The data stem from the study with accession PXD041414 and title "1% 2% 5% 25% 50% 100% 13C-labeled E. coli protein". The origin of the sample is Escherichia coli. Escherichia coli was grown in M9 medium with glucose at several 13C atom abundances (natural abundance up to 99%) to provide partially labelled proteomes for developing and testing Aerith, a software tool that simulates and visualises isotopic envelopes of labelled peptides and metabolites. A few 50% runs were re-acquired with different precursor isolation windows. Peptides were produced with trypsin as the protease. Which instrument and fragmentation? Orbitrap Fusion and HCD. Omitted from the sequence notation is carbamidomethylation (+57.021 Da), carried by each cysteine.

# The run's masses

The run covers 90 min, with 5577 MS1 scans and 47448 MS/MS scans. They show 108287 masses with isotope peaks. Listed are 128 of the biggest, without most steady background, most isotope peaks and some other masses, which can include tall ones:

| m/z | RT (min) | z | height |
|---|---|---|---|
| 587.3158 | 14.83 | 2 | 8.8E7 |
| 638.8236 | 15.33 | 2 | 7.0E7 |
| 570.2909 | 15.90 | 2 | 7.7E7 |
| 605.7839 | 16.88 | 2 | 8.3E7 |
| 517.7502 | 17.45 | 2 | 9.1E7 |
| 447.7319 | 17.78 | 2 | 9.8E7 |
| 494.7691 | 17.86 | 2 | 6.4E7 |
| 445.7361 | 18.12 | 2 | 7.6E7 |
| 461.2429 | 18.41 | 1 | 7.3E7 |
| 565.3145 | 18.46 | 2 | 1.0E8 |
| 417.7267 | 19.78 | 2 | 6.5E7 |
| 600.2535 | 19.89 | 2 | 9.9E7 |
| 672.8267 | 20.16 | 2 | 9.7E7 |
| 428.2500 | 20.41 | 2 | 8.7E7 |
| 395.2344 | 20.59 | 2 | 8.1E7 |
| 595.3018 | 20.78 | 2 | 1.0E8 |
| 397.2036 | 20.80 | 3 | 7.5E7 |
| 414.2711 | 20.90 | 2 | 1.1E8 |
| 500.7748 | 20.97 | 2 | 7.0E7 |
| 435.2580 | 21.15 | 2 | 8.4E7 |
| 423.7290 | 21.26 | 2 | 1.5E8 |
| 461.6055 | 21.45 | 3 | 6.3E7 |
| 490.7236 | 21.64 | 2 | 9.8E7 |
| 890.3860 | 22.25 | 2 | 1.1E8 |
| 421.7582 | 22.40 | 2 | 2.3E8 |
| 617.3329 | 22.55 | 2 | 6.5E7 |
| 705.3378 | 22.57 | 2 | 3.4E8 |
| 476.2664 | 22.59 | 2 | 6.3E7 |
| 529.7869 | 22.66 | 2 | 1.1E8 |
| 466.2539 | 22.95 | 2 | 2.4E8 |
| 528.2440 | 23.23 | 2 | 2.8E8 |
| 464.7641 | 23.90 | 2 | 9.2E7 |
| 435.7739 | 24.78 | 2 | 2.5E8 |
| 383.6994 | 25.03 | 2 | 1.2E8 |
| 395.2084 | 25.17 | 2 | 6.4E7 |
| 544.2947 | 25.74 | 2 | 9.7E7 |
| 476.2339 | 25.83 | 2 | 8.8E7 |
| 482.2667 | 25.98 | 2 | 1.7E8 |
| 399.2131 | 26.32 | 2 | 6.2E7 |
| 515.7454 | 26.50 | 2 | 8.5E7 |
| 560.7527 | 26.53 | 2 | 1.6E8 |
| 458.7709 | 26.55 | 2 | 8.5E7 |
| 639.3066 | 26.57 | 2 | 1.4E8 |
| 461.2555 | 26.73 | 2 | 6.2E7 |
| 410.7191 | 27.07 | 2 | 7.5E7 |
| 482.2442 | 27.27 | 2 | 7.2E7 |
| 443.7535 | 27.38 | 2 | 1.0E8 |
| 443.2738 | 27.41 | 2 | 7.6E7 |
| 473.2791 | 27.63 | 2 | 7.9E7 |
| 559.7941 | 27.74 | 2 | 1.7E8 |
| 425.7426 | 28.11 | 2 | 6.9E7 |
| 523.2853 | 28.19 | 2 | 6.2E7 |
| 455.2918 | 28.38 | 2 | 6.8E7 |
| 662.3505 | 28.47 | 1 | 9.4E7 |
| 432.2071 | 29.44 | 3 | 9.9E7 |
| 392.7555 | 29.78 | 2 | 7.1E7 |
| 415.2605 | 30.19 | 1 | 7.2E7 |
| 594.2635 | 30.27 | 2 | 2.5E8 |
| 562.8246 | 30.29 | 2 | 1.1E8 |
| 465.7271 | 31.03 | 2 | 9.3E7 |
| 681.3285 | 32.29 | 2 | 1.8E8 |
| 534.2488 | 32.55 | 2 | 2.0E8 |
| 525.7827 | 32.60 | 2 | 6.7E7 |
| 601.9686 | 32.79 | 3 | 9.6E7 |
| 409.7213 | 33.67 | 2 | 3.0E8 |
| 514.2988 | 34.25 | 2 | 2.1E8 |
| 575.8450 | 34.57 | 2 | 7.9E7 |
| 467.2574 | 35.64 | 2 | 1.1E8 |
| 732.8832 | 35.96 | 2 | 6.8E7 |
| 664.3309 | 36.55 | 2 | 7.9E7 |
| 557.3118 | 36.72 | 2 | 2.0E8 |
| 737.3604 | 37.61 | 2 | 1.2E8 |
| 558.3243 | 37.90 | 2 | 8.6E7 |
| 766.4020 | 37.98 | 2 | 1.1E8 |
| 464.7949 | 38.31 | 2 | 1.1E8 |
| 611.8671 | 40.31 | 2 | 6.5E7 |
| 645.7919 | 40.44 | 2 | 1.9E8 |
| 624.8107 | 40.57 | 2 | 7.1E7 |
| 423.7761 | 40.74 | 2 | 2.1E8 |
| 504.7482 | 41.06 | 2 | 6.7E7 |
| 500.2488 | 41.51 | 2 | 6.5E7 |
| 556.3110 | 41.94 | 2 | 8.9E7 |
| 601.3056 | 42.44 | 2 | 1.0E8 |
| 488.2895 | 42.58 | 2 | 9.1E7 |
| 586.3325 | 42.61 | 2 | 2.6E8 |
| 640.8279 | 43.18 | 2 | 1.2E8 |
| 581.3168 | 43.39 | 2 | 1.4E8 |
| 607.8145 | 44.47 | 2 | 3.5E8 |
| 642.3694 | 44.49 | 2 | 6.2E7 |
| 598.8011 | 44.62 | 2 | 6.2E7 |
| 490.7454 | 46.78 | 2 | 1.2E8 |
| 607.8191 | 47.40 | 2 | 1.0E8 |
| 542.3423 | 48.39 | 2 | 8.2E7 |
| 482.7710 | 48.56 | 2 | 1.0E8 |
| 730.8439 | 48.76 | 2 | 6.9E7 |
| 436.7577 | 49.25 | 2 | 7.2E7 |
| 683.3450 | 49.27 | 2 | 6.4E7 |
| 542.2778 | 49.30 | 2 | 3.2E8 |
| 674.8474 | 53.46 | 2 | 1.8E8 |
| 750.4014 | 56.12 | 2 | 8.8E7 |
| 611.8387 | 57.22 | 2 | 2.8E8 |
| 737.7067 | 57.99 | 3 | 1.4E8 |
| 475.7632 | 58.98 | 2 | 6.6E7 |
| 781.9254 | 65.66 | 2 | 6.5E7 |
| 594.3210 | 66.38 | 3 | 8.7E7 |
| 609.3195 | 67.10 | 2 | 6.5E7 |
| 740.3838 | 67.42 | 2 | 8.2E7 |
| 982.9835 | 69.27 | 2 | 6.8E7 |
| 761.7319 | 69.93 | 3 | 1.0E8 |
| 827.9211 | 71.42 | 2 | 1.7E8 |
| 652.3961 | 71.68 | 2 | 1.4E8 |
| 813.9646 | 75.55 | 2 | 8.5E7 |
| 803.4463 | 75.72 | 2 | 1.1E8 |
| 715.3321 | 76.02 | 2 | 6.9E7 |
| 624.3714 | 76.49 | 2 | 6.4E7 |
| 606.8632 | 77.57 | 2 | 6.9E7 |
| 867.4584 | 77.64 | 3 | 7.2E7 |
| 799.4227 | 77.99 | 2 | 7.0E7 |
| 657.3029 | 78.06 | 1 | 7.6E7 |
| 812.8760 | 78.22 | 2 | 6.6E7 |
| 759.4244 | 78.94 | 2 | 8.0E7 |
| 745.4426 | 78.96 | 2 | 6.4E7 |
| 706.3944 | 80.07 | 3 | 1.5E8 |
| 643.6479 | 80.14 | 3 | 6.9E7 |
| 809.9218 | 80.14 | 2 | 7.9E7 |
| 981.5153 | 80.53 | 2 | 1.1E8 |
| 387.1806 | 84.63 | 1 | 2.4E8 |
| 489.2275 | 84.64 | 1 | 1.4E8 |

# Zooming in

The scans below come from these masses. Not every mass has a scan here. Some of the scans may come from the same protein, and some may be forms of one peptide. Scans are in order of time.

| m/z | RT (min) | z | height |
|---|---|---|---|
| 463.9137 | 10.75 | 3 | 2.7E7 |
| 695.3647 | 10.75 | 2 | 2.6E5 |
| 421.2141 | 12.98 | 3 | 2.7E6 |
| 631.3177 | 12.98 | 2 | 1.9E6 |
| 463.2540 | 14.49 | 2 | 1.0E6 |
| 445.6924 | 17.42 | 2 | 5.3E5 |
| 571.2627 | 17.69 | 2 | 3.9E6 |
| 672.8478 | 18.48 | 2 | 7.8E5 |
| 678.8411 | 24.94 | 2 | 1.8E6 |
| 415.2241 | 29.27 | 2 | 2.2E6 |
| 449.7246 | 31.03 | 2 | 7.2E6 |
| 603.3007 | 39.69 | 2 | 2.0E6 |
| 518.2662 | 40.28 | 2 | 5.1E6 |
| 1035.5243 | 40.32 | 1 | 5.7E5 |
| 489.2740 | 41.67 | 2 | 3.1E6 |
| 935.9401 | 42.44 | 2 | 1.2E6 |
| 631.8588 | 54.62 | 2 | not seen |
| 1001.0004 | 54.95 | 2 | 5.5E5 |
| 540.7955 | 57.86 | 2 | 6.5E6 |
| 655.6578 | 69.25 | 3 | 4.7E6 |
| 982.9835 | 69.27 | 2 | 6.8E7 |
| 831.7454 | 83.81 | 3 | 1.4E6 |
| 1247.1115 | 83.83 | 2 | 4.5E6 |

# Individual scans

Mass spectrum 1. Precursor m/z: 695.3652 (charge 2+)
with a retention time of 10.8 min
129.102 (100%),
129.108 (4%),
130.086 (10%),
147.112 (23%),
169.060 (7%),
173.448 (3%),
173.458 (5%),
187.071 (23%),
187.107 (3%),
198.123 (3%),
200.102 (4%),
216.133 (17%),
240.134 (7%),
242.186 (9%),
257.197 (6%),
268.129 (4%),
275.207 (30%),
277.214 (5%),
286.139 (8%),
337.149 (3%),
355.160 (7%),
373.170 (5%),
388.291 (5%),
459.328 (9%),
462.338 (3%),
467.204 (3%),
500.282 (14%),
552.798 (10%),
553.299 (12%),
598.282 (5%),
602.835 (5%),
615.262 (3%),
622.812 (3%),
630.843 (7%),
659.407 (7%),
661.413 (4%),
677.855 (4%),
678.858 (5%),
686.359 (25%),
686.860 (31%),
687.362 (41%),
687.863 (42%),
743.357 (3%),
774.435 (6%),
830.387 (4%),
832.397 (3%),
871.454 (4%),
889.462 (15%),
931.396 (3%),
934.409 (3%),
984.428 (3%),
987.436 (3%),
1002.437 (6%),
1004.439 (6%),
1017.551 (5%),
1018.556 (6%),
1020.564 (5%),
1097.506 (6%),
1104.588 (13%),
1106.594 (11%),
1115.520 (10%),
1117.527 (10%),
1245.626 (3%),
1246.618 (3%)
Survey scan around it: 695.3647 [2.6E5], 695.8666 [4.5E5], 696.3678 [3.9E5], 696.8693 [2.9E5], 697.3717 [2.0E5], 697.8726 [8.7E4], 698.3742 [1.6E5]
Fragment ions: y_1 +K 147.112, y_2 +K 275.207, y_3 +L 388.291, y_4 +A 459.328, y_6 +AE 659.407, y_7 +D 774.435, y_8 +D 889.462, y_9 +K 1017.551, y_10 +S 1104.588, y_10 2+ 552.798, y_12 2+ +GV 630.843, b_2 +EG 187.071, b_3 +V 286.139, b_4 +S 373.170, b_9 931.396, b_10 +A 1002.437, b_11 +L 1115.520, y_1-H2O 129.102, y_1-NH3 130.086, y_2-H2O 257.197, y_8-H2O 871.454, b_2-H2O 169.060, b_3-H2O 268.129, b_4-H2O 355.160, b_6-H2O 598.282, b_10-H2O 984.428, b_11-H2O 1097.506, precursor-H2O 2+ 686.359, internal VS 187.107, internal SK-H2O 198.123, internal SK 216.133, internal LK 242.186, y_10 2+ isotope 553.299, precursor-H2O 2+ isotope 686.860, precursor-H2O 2+ 2nd isotope 687.362, precursor-H2O 2+ 3rd isotope 687.863, y_9 isotope 1018.556
Top hit: EGVSKDDAEALKK (almost certain, 99%)
From: Large ribosomal subunit protein bL12 (rplL, P0A7K4)

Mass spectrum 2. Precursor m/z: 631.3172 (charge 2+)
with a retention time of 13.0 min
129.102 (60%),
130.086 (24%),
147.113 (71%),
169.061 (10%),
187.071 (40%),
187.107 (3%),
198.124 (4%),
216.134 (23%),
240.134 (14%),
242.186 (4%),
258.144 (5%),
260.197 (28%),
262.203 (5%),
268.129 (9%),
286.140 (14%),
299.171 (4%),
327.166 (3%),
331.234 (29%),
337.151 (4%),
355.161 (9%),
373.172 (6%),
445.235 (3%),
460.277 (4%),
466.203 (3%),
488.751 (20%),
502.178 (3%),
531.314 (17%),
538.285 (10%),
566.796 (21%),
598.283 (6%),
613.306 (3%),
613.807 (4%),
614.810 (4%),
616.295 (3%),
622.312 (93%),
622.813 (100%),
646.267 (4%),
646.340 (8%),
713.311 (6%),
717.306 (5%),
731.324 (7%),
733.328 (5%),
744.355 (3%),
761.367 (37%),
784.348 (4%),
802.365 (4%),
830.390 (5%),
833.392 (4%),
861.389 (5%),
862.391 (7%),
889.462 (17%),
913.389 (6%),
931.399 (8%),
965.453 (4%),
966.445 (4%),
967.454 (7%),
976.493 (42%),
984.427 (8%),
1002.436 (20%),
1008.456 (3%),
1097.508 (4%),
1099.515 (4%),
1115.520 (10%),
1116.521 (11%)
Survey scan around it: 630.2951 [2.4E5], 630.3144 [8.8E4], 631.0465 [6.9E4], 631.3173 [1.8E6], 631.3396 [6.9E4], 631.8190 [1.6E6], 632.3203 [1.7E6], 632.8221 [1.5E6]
Against scan 1, the neutral mass is about 128.10 Da lighter. Recurring here: scan 1's b_2, b_3, b_4, b_9, b_10, b_11 and y_1. Shifted by that mass: that scan's y_3 to 260.197 (y_2 here), y_4 to 331.234 (y_3 here), y_6 to 531.314 (y_5 here), y_7 to 646.340 (y_6 here), y_8 to 761.367 (y_7 here).
Fragment ions: y_1 +K 147.113, y_2 +L 260.197, y_3 +A 331.234, y_4 +E 460.277, y_5 +A 531.314, y_6 +D 646.340, y_7 +D 761.367, y_8 +K 889.462, y_8 2+ 445.235, y_9 +S 976.493, y_9 2+ 488.751, y_10 2+ +V 538.285, y_11 2+ +G 566.796, b_2 +EG 187.071, b_3 +V 286.140, b_4 +S 373.172, b_6 +KD 616.295, b_7 +D 731.324, b_8 +A 802.365, b_9 +E 931.399, b_9 2+ 466.203, b_10 +A 1002.436, b_11 +L 1115.520, y_1-H2O 129.102, y_1-NH3 130.086, y_2-H2O 242.186, b_2-H2O 169.061, b_3-H2O 268.129, b_4-H2O 355.161, b_6-H2O 598.283, b_7-H2O 713.311, b_8-H2O 784.348, b_9-H2O 913.389, b_10-H2O 984.427, b_11-H2O 1097.508, a_3 258.144, precursor-H2O 2+ 622.312, internal VS 187.107, internal SK-H2O 198.124, internal SK 216.134, precursor-H2O 2+ isotope 622.813, b_11 isotope 1116.521
Top hit: EGVSKDDAEALK (almost certain, 99%)
From: Large ribosomal subunit protein bL12 (rplL, P0A7K4)

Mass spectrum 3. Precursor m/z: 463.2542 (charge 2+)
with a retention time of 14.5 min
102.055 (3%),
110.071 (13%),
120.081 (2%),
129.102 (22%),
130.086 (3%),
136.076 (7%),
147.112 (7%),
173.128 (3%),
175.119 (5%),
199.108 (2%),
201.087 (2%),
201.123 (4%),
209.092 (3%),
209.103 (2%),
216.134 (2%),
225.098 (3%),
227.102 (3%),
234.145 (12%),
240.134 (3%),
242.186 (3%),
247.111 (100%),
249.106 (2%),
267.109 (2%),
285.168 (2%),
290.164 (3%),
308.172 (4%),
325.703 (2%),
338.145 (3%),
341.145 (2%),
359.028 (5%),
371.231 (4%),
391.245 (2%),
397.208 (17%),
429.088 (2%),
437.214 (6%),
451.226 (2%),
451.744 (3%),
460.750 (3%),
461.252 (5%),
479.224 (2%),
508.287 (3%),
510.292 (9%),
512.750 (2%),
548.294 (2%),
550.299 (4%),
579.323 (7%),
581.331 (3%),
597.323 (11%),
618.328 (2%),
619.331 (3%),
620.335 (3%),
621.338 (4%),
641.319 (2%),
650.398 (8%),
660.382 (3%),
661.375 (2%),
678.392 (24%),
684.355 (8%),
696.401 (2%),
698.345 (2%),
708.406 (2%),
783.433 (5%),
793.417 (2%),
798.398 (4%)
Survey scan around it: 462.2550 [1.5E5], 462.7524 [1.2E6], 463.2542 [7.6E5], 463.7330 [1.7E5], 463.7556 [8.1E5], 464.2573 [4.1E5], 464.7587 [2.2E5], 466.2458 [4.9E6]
Fragment ions: y_1 +R 175.119, y_3 +FE 451.226, y_4 +K 579.323, y_4 2+ 290.164, b_2 +SK 216.134, b_5 +EKF 620.335, b_2-NH3 199.108, immonium E 102.055, immonium F 120.081, b_5 isotope 621.338
Top hit: SKEKFER picked at isotope +2 (more likely than not, 65%)
From: Elongation factor Tu (tufA, P0A6N3), if the peptide is right

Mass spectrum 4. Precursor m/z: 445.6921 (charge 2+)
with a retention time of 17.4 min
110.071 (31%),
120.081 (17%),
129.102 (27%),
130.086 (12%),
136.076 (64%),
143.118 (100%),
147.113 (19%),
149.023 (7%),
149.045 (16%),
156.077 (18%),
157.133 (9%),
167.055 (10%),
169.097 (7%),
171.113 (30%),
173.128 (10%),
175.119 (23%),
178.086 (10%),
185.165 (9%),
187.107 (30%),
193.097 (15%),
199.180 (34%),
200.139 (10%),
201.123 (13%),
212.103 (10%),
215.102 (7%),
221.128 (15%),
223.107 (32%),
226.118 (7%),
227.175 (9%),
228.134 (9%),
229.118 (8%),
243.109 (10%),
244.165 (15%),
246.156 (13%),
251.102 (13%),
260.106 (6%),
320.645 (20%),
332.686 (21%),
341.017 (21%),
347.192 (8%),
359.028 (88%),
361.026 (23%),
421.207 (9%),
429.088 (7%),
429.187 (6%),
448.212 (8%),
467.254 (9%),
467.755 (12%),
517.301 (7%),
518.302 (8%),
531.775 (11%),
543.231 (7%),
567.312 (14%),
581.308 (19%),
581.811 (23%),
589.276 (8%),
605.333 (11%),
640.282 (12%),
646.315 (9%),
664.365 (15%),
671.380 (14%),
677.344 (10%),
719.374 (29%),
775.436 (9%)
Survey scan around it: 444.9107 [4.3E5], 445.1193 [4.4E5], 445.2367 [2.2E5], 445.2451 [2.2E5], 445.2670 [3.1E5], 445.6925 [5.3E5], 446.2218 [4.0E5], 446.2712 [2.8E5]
Fragment ions: y_1 +H 156.077, y_2 +S 243.109, y_3 +W 429.187, y_4 +N 543.231, y_5 +P 640.282, y_5 2+ 320.645, b_2 +YS 251.102, a_2 223.107, immonium H 110.071, immonium Y 136.076
Top hit: YSPNWSH (highly likely, 85%)
From: Cytochrome bo(3) ubiquinol oxidase subunit 2 (cyoA, P0ABJ1)

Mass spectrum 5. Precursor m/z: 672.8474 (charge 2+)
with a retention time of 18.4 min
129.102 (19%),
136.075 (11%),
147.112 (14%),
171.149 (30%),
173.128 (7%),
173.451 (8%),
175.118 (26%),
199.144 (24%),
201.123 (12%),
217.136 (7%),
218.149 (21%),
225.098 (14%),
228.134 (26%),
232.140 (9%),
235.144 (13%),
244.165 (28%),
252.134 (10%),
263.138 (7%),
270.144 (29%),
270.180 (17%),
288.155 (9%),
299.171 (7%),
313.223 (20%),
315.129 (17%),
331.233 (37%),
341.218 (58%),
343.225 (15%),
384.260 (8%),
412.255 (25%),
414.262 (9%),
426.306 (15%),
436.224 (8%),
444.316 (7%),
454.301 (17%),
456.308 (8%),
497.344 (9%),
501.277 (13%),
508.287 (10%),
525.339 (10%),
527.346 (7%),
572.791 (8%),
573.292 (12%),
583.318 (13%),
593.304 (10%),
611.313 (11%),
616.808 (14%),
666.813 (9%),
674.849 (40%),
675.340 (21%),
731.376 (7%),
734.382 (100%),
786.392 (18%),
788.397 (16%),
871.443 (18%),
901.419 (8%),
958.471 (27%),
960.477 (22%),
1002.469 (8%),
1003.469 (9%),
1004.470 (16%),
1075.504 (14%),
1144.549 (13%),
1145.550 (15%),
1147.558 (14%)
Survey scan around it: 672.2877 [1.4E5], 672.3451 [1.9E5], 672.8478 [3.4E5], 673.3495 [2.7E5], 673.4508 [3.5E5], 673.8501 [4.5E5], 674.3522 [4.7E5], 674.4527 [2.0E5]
Fragment ions: y_1 +R 175.118, y_2 +G 232.140, y_4 +YI 508.287, y_6 +PE 734.382, y_7 +H 871.443, y_7 2+ 436.224, y_8 +S 958.471, y_10 2+ +SV 572.791, b_2 +LS 201.123, b_3 +S 288.155, b_6 +VSH 611.313, b_3-H2O 270.144, b_6-H2O 593.304, a_2 173.128, a_6 583.318, immonium Y 136.075
Top hit: LSSVSHPEYIGR (almost certain, 99%)
From: Uncharacterized protein YbiB (ybiB, P30177)

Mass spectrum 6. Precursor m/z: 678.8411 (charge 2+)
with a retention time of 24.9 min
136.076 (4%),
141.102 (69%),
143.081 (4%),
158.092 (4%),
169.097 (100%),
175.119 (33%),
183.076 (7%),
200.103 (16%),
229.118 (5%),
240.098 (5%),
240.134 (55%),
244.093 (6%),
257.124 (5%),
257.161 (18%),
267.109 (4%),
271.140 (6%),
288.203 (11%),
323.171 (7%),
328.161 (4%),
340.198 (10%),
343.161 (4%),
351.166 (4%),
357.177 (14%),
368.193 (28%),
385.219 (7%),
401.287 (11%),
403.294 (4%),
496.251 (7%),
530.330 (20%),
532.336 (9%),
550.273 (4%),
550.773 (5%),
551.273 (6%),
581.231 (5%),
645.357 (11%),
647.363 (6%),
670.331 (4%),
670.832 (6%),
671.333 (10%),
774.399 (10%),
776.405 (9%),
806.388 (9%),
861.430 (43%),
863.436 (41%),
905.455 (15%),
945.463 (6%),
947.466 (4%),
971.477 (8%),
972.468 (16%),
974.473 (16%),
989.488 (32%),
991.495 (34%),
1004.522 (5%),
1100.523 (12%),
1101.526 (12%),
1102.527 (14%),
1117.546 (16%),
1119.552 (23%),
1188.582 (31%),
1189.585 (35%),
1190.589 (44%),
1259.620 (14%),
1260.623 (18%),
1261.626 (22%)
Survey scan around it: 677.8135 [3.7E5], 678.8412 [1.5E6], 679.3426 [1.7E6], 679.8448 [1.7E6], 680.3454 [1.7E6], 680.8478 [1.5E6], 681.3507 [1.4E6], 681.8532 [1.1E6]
Fragment ions: y_1 +R 175.119, y_2 +L 288.203, y_3 +L 401.287, y_4 +E 530.330, y_5 +D 645.357, y_6 +E 774.399, y_7 +S 861.430, y_8 +Q 989.488, y_9 +Q 1117.546, y_10 +A 1188.582, y_11 +A 1259.620, b_2 +PA 169.097, b_3 +A 240.134, b_4 +Q 368.193, b_5 +Q 496.251, y_1-NH3 158.092, y_8-H2O 971.477, y_8-NH3 972.468, y_9-NH3 1100.523, y_9-H2O 2+ 550.273, b_4-NH3 351.166, a_2 141.102, a_4 340.198, precursor-NH3 2+ 670.331, internal AA 143.081, internal AQ 200.103, internal QQ 257.124, internal AAQ 271.140, internal AQQ 328.161, y_9-H2O 2+ isotope 550.773, y_9-H2O 2+ 2nd isotope 551.273, precursor-NH3 2+ isotope 670.832, precursor-NH3 2+ 2nd isotope 671.333, y_9-NH3 isotope 1101.526, y_9-NH3 2nd isotope 1102.527, y_10 isotope 1189.585, y_10 2nd isotope 1190.589, y_11 isotope 1260.623, y_11 2nd isotope 1261.626
Top hit: PAAQQSEDELLR (almost certain, 99%)
From: Uncharacterized GST-like protein YibF (yibF, P0ACA1)

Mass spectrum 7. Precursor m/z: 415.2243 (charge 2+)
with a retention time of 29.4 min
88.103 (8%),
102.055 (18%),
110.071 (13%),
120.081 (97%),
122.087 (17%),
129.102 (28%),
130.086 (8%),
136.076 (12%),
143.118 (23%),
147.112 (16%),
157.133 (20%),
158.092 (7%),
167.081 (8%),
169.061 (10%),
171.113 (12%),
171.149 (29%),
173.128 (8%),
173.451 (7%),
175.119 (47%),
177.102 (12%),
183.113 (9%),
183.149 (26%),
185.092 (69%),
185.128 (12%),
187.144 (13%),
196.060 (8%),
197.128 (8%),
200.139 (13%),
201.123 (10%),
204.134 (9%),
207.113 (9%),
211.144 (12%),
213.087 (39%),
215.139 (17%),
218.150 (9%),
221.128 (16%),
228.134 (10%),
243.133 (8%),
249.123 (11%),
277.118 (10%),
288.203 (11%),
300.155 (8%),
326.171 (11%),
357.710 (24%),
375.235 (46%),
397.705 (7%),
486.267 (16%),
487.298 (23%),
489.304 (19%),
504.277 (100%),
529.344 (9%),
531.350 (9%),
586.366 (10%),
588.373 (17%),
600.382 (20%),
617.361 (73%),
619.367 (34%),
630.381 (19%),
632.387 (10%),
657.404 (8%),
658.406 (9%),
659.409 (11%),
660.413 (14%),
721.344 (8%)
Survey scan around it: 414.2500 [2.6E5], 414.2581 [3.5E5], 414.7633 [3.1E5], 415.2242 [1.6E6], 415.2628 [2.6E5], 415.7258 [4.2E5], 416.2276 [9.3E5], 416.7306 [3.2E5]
Fragment ions: y_1 +R 175.119, y_2 +L 288.203, y_3 +S 375.235, y_4 +E 504.277, y_5 +L 617.361, y_6 2+ +P 357.710, b_2 +DP 213.087, b_3 +L 326.171, y_1-NH3 158.092, y_4-H2O 486.267, a_2 185.092, immonium E 102.055
Top hit: DPLESLR (almost certain, 99%)
From: Uncharacterized GST-like protein YibF (yibF, P0ACA1)

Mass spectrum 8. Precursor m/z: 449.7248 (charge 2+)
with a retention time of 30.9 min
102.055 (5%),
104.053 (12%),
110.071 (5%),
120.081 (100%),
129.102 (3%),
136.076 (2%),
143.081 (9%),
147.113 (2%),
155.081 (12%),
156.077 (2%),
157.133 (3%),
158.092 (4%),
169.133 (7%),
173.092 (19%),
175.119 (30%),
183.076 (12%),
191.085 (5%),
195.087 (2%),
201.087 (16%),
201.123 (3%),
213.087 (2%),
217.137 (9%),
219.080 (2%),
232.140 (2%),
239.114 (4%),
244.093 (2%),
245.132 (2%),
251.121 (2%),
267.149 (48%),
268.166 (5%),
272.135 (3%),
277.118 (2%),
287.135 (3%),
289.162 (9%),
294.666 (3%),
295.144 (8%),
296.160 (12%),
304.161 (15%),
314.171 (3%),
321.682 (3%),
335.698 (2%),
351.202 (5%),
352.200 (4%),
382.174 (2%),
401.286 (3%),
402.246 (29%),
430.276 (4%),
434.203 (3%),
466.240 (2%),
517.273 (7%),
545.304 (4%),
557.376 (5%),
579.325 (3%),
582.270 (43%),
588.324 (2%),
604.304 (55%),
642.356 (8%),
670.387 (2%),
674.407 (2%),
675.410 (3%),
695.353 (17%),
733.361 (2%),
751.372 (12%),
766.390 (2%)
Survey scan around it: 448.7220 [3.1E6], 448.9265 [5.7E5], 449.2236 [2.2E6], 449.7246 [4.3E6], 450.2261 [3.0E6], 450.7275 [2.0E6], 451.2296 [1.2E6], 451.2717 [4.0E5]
Fragment ions: y_1 +R 175.119, y_2 +G 232.140, y_3 +G 289.162, y_4 +I 402.246, y_5 +D 517.273, y_6 +S 604.304, y_7 +F 751.372, b_2 +FF 295.144, b_3 +S 382.174, y_1-NH3 158.092, y_3-NH3 272.135, y_7-H2O 733.361, a_2 267.149, immonium F 120.081
Top hit: FFSDIGGR (almost certain, 99%)
From: Uncharacterized protein YbiB (ybiB, P30177)
Likely co-fragmented peptide: EALMFER (2+), giving b_2 201.087, y_2 304.161, b_3 314.171, y_4 582.270, y_5 695.353, y_6 766.390

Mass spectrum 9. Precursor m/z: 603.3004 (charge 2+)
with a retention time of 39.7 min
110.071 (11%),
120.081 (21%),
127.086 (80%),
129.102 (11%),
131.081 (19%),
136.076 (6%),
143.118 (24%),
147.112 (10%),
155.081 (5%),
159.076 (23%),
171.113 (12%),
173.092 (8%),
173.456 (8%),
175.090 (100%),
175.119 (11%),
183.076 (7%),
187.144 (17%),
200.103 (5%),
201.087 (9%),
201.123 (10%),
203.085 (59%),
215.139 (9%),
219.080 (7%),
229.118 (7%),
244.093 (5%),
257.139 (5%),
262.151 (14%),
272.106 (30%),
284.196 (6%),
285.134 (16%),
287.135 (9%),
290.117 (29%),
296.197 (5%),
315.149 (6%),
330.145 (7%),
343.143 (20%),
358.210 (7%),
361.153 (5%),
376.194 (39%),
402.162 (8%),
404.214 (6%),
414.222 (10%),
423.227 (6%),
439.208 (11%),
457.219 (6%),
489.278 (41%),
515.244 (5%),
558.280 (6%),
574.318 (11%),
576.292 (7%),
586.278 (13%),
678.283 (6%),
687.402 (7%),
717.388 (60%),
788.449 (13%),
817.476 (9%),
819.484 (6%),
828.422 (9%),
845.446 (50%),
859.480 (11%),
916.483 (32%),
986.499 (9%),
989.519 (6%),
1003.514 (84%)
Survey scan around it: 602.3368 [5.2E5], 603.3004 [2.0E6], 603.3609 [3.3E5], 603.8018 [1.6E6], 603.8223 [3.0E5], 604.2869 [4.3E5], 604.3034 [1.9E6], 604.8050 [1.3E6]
Fragment ions: y_1 +R 175.119, y_2 +S 262.151, y_3 +N 376.194, y_4 +L 489.278, y_6 +DL 717.388, y_7 +Q 845.446, y_7 2+ 423.227, y_8 +A 916.483, y_9 +S 1003.514, b_2 +AM 203.085, b_3 +S 290.117, b_4 +A 361.153, y_7-NH3 828.422, y_7-H2O 2+ 414.222, b_3-H2O 272.106, b_4-H2O 343.143, a_2 175.090, internal SA-CO 131.081, internal SA 159.076, internal AQ 200.103, internal DL-CO 201.123, internal MS 219.080, internal DL 229.118, internal QD 244.093, internal SAQ 287.135, internal SAQD 402.162
Top hit: AMSAQDLLNSR (almost certain, 99%)
From: Methionyl-tRNA formyltransferase (fmt, Q8X8F1)

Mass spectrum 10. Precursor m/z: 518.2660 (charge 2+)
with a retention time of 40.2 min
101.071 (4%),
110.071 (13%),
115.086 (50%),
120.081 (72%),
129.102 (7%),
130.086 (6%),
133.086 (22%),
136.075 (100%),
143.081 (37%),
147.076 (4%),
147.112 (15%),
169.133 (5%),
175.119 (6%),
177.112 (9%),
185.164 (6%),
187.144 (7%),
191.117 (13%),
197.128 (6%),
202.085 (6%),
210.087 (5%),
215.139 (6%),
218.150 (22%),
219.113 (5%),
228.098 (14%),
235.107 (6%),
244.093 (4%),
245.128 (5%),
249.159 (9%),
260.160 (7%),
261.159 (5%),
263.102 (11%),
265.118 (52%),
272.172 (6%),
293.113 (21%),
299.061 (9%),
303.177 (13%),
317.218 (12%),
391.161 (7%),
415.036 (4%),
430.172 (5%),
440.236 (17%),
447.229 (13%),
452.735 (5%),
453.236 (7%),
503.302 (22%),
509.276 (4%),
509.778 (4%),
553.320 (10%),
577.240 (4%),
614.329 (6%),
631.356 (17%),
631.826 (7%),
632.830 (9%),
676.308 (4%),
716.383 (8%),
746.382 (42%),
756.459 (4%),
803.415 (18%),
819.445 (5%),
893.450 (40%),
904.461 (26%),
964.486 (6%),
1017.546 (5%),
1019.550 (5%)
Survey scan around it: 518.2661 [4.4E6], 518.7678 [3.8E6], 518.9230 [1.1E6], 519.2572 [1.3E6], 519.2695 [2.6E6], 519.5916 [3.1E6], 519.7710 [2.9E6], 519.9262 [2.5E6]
Fragment ions: y_1 +K 147.112, y_2 +A 218.150, y_3 +V 317.218, y_4 +W 503.302, y_5 +Q 631.356, y_6 +D 746.382, y_7 +F 893.450, y_7 2+ 447.229, y_8 +A 964.486, b_2 +AA 143.081, y_1-H2O 129.102, y_1-NH3 130.086, y_5-NH3 614.329, a_2 115.086, internal FDQ 391.161, internal DQW 430.172, internal FDQW 577.240, immonium Q 101.071, immonium F 120.081
Top hit: AAFDQWVAK (almost certain, 99%)
From: Cytochrome bo(3) ubiquinol oxidase subunit 2 (cyoA, P0ABJ1)

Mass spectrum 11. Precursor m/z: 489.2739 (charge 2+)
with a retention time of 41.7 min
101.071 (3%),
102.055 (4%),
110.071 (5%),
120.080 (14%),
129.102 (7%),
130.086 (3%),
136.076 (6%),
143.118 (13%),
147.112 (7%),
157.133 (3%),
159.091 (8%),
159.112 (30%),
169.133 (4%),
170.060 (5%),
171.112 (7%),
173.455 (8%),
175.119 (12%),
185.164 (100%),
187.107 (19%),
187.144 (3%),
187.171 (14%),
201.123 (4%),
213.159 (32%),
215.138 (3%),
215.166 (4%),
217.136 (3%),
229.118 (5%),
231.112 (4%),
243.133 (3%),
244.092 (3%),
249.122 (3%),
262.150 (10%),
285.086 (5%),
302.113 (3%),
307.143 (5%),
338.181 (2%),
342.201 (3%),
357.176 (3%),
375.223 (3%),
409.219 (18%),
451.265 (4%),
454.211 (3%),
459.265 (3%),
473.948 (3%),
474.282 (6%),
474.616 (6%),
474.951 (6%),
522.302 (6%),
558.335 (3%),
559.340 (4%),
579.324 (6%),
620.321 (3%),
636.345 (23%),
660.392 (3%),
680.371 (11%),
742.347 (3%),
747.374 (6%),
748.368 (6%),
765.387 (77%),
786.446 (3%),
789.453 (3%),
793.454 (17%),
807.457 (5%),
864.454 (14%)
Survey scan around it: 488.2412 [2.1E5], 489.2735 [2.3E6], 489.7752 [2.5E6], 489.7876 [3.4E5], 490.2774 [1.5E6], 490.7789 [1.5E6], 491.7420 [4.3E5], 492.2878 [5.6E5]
Fragment ions: y_1 +R 175.119, y_2 +S 262.150, y_3 +F 409.219, y_4 +L 522.302, y_5 +N 636.345, y_6 +E 765.387, y_7 +V 864.454, b_2 +LV 213.159, b_3 +E 342.201, y_6-H2O 747.374, a_2 185.164, internal VE-CO 201.123, internal VE 229.118, internal EN 244.092, internal ENL 357.176, immonium E 102.055, immonium F 120.080
Top hit: LVENLFSR (almost certain, 99%)
From: Uncharacterized GST-like protein YibF (yibF, P0ACA1)

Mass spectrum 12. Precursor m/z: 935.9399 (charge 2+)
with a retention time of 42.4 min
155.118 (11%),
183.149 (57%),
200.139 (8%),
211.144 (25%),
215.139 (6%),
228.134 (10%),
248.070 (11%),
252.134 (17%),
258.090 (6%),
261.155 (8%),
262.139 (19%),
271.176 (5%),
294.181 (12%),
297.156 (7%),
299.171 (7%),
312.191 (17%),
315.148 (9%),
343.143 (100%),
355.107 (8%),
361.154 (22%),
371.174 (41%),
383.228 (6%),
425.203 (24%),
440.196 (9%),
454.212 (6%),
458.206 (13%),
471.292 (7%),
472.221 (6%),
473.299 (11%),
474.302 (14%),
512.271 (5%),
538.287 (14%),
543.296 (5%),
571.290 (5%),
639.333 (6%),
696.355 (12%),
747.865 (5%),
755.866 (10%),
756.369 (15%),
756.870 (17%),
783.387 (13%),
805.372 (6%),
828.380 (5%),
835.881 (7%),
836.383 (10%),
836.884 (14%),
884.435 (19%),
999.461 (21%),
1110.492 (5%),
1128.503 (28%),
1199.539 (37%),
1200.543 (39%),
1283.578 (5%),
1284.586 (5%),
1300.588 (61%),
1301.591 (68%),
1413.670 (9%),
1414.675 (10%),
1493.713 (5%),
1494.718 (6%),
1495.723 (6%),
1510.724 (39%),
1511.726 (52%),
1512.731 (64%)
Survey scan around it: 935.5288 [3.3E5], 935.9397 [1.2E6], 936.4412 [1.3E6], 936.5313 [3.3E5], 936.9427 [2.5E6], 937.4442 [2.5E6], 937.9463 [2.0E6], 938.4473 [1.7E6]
Fragment ions: y_2 +DK 262.139, y_3 +Y 425.203, y_4 +L 538.287, y_5 +T 639.333, y_6 +G 696.355, y_7 +S 783.387, y_8 +T 884.435, y_9 +D 999.461, y_10 +E 1128.503, y_11 +A 1199.539, y_12 +T 1300.588, y_13 +I 1413.670, y_14 +P 1510.724, y_14 2+ 755.866, y_15 2+ +C 835.881, b_3 +LSC 361.154, b_4 +P 458.206, b_5 +I 571.290, y_10-H2O 1110.492, b_3-H2O 343.143, b_4-H2O 440.196, a_5 543.296, internal PI-CO 183.149, internal PI 211.144, internal IT 215.139, internal SC 248.070, internal CP 258.090, internal PIT-H2O 294.181, internal PIT 312.191, internal CPI 371.174, internal PITA 383.228, internal CPIT 472.221, internal PITAE 512.271, y_14 2+ isotope 756.369, y_14 2+ 2nd isotope 756.870, y_15 2+ isotope 836.383, y_15 2+ 2nd isotope 836.884, y_11 isotope 1200.543, y_12 isotope 1301.591, y_13 isotope 1414.675, y_14 isotope 1511.726, y_14 2nd isotope 1512.731
Top hit: LSCPITAEDTSGTLYDK (almost certain, 99%)
From: Methionyl-tRNA formyltransferase (fmt, Q8X8F1)

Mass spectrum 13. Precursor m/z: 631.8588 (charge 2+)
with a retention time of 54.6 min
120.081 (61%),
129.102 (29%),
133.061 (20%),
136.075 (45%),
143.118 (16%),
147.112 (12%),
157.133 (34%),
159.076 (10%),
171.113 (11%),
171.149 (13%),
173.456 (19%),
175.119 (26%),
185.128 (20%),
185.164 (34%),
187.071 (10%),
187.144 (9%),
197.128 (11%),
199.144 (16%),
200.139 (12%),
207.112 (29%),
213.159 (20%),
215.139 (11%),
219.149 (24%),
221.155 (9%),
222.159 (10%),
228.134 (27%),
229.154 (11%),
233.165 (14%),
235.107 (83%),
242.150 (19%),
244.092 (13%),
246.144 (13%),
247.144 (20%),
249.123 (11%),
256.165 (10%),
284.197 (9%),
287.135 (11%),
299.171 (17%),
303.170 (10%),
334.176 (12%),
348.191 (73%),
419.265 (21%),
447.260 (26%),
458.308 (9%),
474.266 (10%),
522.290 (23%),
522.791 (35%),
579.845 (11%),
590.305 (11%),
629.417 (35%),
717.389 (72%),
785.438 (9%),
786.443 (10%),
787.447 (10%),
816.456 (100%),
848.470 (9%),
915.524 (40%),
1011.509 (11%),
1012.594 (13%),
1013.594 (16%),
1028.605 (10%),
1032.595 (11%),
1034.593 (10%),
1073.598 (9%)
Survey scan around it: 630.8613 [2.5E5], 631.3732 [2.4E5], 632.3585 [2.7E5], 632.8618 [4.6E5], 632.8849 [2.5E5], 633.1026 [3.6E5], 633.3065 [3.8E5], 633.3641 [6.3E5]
Fragment ions: y_1 +R 175.119, y_4 +VLA 458.308, y_7 +GSD 717.389, y_8 +V 816.456, y_9 +V 915.524, y_10 +L 1028.605, b_2 +YA 235.107, b_3 +L 348.191, b_4 +V 447.260, a_2 207.112, a_4 419.265, internal VVG 256.165, internal ALV 284.197, immonium Y 136.075
Top hit: YALVVGSDVLAR (almost certain, 99%)
From: Beta-ketoacyl-[acyl-carrier-protein] synthase III (fabH, P0A6R2)

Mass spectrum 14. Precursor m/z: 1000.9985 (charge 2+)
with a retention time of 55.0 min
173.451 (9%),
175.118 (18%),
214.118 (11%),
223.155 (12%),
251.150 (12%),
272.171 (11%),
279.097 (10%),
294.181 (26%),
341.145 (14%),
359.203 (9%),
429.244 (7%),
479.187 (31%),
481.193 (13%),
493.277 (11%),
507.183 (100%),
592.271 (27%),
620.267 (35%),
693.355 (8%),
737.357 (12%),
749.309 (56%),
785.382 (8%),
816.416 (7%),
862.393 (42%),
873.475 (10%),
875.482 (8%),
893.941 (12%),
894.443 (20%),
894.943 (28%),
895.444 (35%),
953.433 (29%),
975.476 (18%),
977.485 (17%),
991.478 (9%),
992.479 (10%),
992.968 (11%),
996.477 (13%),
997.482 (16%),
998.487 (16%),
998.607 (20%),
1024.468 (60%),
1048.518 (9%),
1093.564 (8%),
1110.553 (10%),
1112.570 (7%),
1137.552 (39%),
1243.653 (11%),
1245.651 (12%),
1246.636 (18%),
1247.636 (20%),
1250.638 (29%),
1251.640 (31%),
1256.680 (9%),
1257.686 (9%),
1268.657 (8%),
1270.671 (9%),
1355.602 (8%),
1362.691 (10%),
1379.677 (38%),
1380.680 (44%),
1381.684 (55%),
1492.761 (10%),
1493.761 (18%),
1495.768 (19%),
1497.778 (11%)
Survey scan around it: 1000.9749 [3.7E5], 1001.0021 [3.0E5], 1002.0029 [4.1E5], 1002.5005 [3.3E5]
Fragment ions: y_2 +FK 294.181, y_6 693.355, y_9 +TMA 996.477, y_16 2+ 893.941, b_2 +VN 214.118, y_16 2+ isotope 894.443, y_16 2+ 2nd isotope 894.943, y_16 2+ 3rd isotope 895.444, y_9 isotope 997.482, y_9 2nd isotope 998.487
Top hit: VNPENSIHLTMAGNEVFK picked at isotope +1 (more likely than not, 70%)
From: Beta-ketoacyl-[acyl-carrier-protein] synthase III (fabH, P0A6R2), if the peptide is right

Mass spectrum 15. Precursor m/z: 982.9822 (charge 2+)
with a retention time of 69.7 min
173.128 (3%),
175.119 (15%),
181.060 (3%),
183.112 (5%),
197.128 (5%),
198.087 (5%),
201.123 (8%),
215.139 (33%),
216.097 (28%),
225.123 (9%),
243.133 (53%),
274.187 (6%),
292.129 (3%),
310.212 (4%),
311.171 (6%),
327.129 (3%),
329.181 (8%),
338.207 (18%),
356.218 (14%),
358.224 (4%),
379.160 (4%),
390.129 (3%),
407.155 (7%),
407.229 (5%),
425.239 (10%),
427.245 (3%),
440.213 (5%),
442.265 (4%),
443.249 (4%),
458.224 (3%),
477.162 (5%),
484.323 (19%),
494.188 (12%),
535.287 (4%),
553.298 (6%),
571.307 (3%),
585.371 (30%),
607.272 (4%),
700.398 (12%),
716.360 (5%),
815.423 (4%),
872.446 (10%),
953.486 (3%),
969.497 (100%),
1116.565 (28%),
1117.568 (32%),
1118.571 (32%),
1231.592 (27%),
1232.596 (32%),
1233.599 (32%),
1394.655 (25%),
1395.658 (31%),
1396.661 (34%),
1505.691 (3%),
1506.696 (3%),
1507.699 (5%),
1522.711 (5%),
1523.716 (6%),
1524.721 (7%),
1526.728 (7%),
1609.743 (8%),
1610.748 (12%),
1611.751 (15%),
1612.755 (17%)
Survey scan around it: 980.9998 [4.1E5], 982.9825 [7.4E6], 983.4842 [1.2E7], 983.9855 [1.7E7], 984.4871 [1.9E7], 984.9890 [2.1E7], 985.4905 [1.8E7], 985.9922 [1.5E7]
Fragment ions: y_1 +R 175.119, y_2 +V 274.187, y_4 +PI 484.323, y_5 +T 585.371, y_6 +D 700.398, y_7 +D 815.423, y_8 +G 872.446, y_9 +P 969.497, y_10 +F 1116.565, y_11 +D 1231.592, y_12 +Y 1394.655, y_13 +Q 1522.711, y_14 +S 1609.743, b_2 +EL 243.133, b_3 +L 356.218, b_4 +S 443.249, b_5 +Q 571.307, y_13-NH3 1505.691, b_2-H2O 225.123, b_3-H2O 338.207, b_4-H2O 425.239, b_5-H2O 553.298, b_6-H2O 716.360, a_2 215.139, internal LS-CO 173.128, internal LS-H2O 183.112, internal SQ-H2O 198.087, internal LS 201.123, internal SQ 216.097, internal QY 292.129, internal PIV 310.212, internal LSQ-H2O 311.171, internal LSQ 329.181, internal SQY 379.160, internal QYD 407.155, internal LLSQ 442.265, internal SQYD 494.188, y_10 isotope 1117.568, y_10 2nd isotope 1118.571, y_11 isotope 1232.596, y_11 2nd isotope 1233.599, y_12 isotope 1395.658, y_12 2nd isotope 1396.661, y_13-NH3 isotope 1506.696, y_13-NH3 2nd isotope 1507.699, y_13 isotope 1523.716, y_13 2nd isotope 1524.721, y_14 isotope 1610.748, y_14 2nd isotope 1611.751, y_14 3rd isotope 1612.755
Top hit: ELLSQYDFPGDDTPIVR (almost certain, 99%)
From: Elongation factor Tu (tufA, P0A6N3)

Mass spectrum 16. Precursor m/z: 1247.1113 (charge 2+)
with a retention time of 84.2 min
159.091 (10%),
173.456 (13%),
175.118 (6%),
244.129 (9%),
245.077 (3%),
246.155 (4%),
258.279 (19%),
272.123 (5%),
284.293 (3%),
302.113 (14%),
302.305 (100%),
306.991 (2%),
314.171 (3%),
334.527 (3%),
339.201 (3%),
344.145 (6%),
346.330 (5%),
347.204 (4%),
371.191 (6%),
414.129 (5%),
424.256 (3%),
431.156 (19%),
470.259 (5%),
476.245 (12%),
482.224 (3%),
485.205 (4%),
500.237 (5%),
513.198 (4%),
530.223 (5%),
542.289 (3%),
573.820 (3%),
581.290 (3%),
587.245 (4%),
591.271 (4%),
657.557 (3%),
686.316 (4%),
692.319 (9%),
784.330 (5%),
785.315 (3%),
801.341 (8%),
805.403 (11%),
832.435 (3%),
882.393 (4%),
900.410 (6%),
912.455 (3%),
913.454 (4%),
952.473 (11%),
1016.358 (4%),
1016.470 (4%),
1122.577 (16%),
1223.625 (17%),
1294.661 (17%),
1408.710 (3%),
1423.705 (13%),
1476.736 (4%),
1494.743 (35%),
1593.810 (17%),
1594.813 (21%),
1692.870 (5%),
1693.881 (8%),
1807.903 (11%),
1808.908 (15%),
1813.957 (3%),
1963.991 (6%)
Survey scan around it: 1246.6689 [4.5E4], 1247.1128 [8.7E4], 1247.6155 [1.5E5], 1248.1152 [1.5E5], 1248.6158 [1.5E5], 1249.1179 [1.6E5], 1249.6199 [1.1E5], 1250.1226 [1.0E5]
Fragment ions: y_1 +R 175.118, y_2 +A 246.155, y_3 +T 347.204, y_4 +E 476.245, y_5 +D 591.271, y_6 +T 692.319, y_7 +L 805.403, y_8 +F 952.473, y_10 +GL 1122.577, y_11 +T 1223.625, y_12 +A 1294.661, y_13 +E 1423.705, y_14 +A 1494.743, y_15 +V 1593.810, y_16 +V 1692.870, y_17 +D 1807.903, y_19 +GV 1963.991, b_2 +WD 302.113, b_3 +E 431.156, b_4 +V 530.223, b_5 +G 587.245, b_6 +V 686.316, b_7 +D 801.341, b_8 +V 900.410, y_14-H2O 1476.736, b_8-H2O 882.393, internal DE 245.077, internal GVD 272.123, internal VDV 314.171, internal DEV 344.145, internal VGVD 371.191, immonium W 159.091, y_15 isotope 1594.813, y_16 isotope 1693.881, y_17 isotope 1808.908
Top hit: WDEVGVDVVAEATGLFLTDETAR (almost certain, 99%)
From: Glyceraldehyde-3-phosphate dehydrogenase A (gapA, P0A9B4)

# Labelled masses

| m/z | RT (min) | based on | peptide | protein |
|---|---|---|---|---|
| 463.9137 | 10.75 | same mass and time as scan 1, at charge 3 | EGVSKDDAEALKK | rplL |
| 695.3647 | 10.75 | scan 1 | EGVSKDDAEALKK | rplL |
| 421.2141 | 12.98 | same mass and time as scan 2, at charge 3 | EGVSKDDAEALK | rplL |
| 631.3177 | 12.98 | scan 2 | EGVSKDDAEALK | rplL |
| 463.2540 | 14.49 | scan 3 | SKEKFER picked at isotope +2 (uncertain) | tufA, if the peptide is right |
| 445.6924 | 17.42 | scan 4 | YSPNWSH | cyoA |
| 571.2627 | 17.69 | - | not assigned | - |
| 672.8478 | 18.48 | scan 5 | LSSVSHPEYIGR | ybiB |
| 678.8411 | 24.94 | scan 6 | PAAQQSEDELLR | yibF |
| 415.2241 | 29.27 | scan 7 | DPLESLR | yibF |
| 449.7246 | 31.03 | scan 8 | FFSDIGGR | ybiB |
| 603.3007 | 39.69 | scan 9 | AMSAQDLLNSR | fmt |
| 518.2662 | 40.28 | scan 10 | AAFDQWVAK | cyoA |
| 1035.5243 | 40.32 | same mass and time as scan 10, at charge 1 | AAFDQWVAK | cyoA |
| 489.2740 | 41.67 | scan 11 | LVENLFSR | yibF |
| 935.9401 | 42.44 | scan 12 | LSCPITAEDTSGTLYDK | fmt |
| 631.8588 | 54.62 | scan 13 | YALVVGSDVLAR | fabH |
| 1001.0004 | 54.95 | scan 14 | VNPENSIHLTMAGNEVFK picked at isotope +1 (uncertain) | fabH, if the peptide is right |
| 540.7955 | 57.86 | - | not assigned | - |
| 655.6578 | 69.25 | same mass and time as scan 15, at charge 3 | ELLSQYDFPGDDTPIVR | tufA |
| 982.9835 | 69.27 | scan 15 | ELLSQYDFPGDDTPIVR | tufA |
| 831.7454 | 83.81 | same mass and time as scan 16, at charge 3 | WDEVGVDVVAEATGLFLTDETAR | gapA |
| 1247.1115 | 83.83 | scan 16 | WDEVGVDVVAEATGLFLTDETAR | gapA |

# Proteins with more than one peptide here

- Scans 1 and 2: 2 peptides of Large ribosomal subunit protein bL12 (rplL, P0A7K4). These scans cover residues 97-109 of its 121 residues.
- Scans 4 and 10: 2 peptides of Cytochrome bo(3) ubiquinol oxidase subunit 2 (cyoA, P0ABJ1). These scans cover residues 78-84 and 229-237 of its 315 residues.
- Scans 5 and 8: 2 peptides of Uncharacterized protein YbiB (ybiB, P30177). These scans cover residues 199-210 and 214-221 of its 320 residues.
- Scans 6, 7 and 11: 3 peptides of Uncharacterized GST-like protein YibF (yibF, P0ACA1). These scans cover residues 83-89, 114-125 and 184-191 of its 202 residues.
- Scans 9 and 12: 2 peptides of Methionyl-tRNA formyltransferase (fmt, Q8X8F1). These scans cover residues 155-171 and 294-304 of its 315 residues.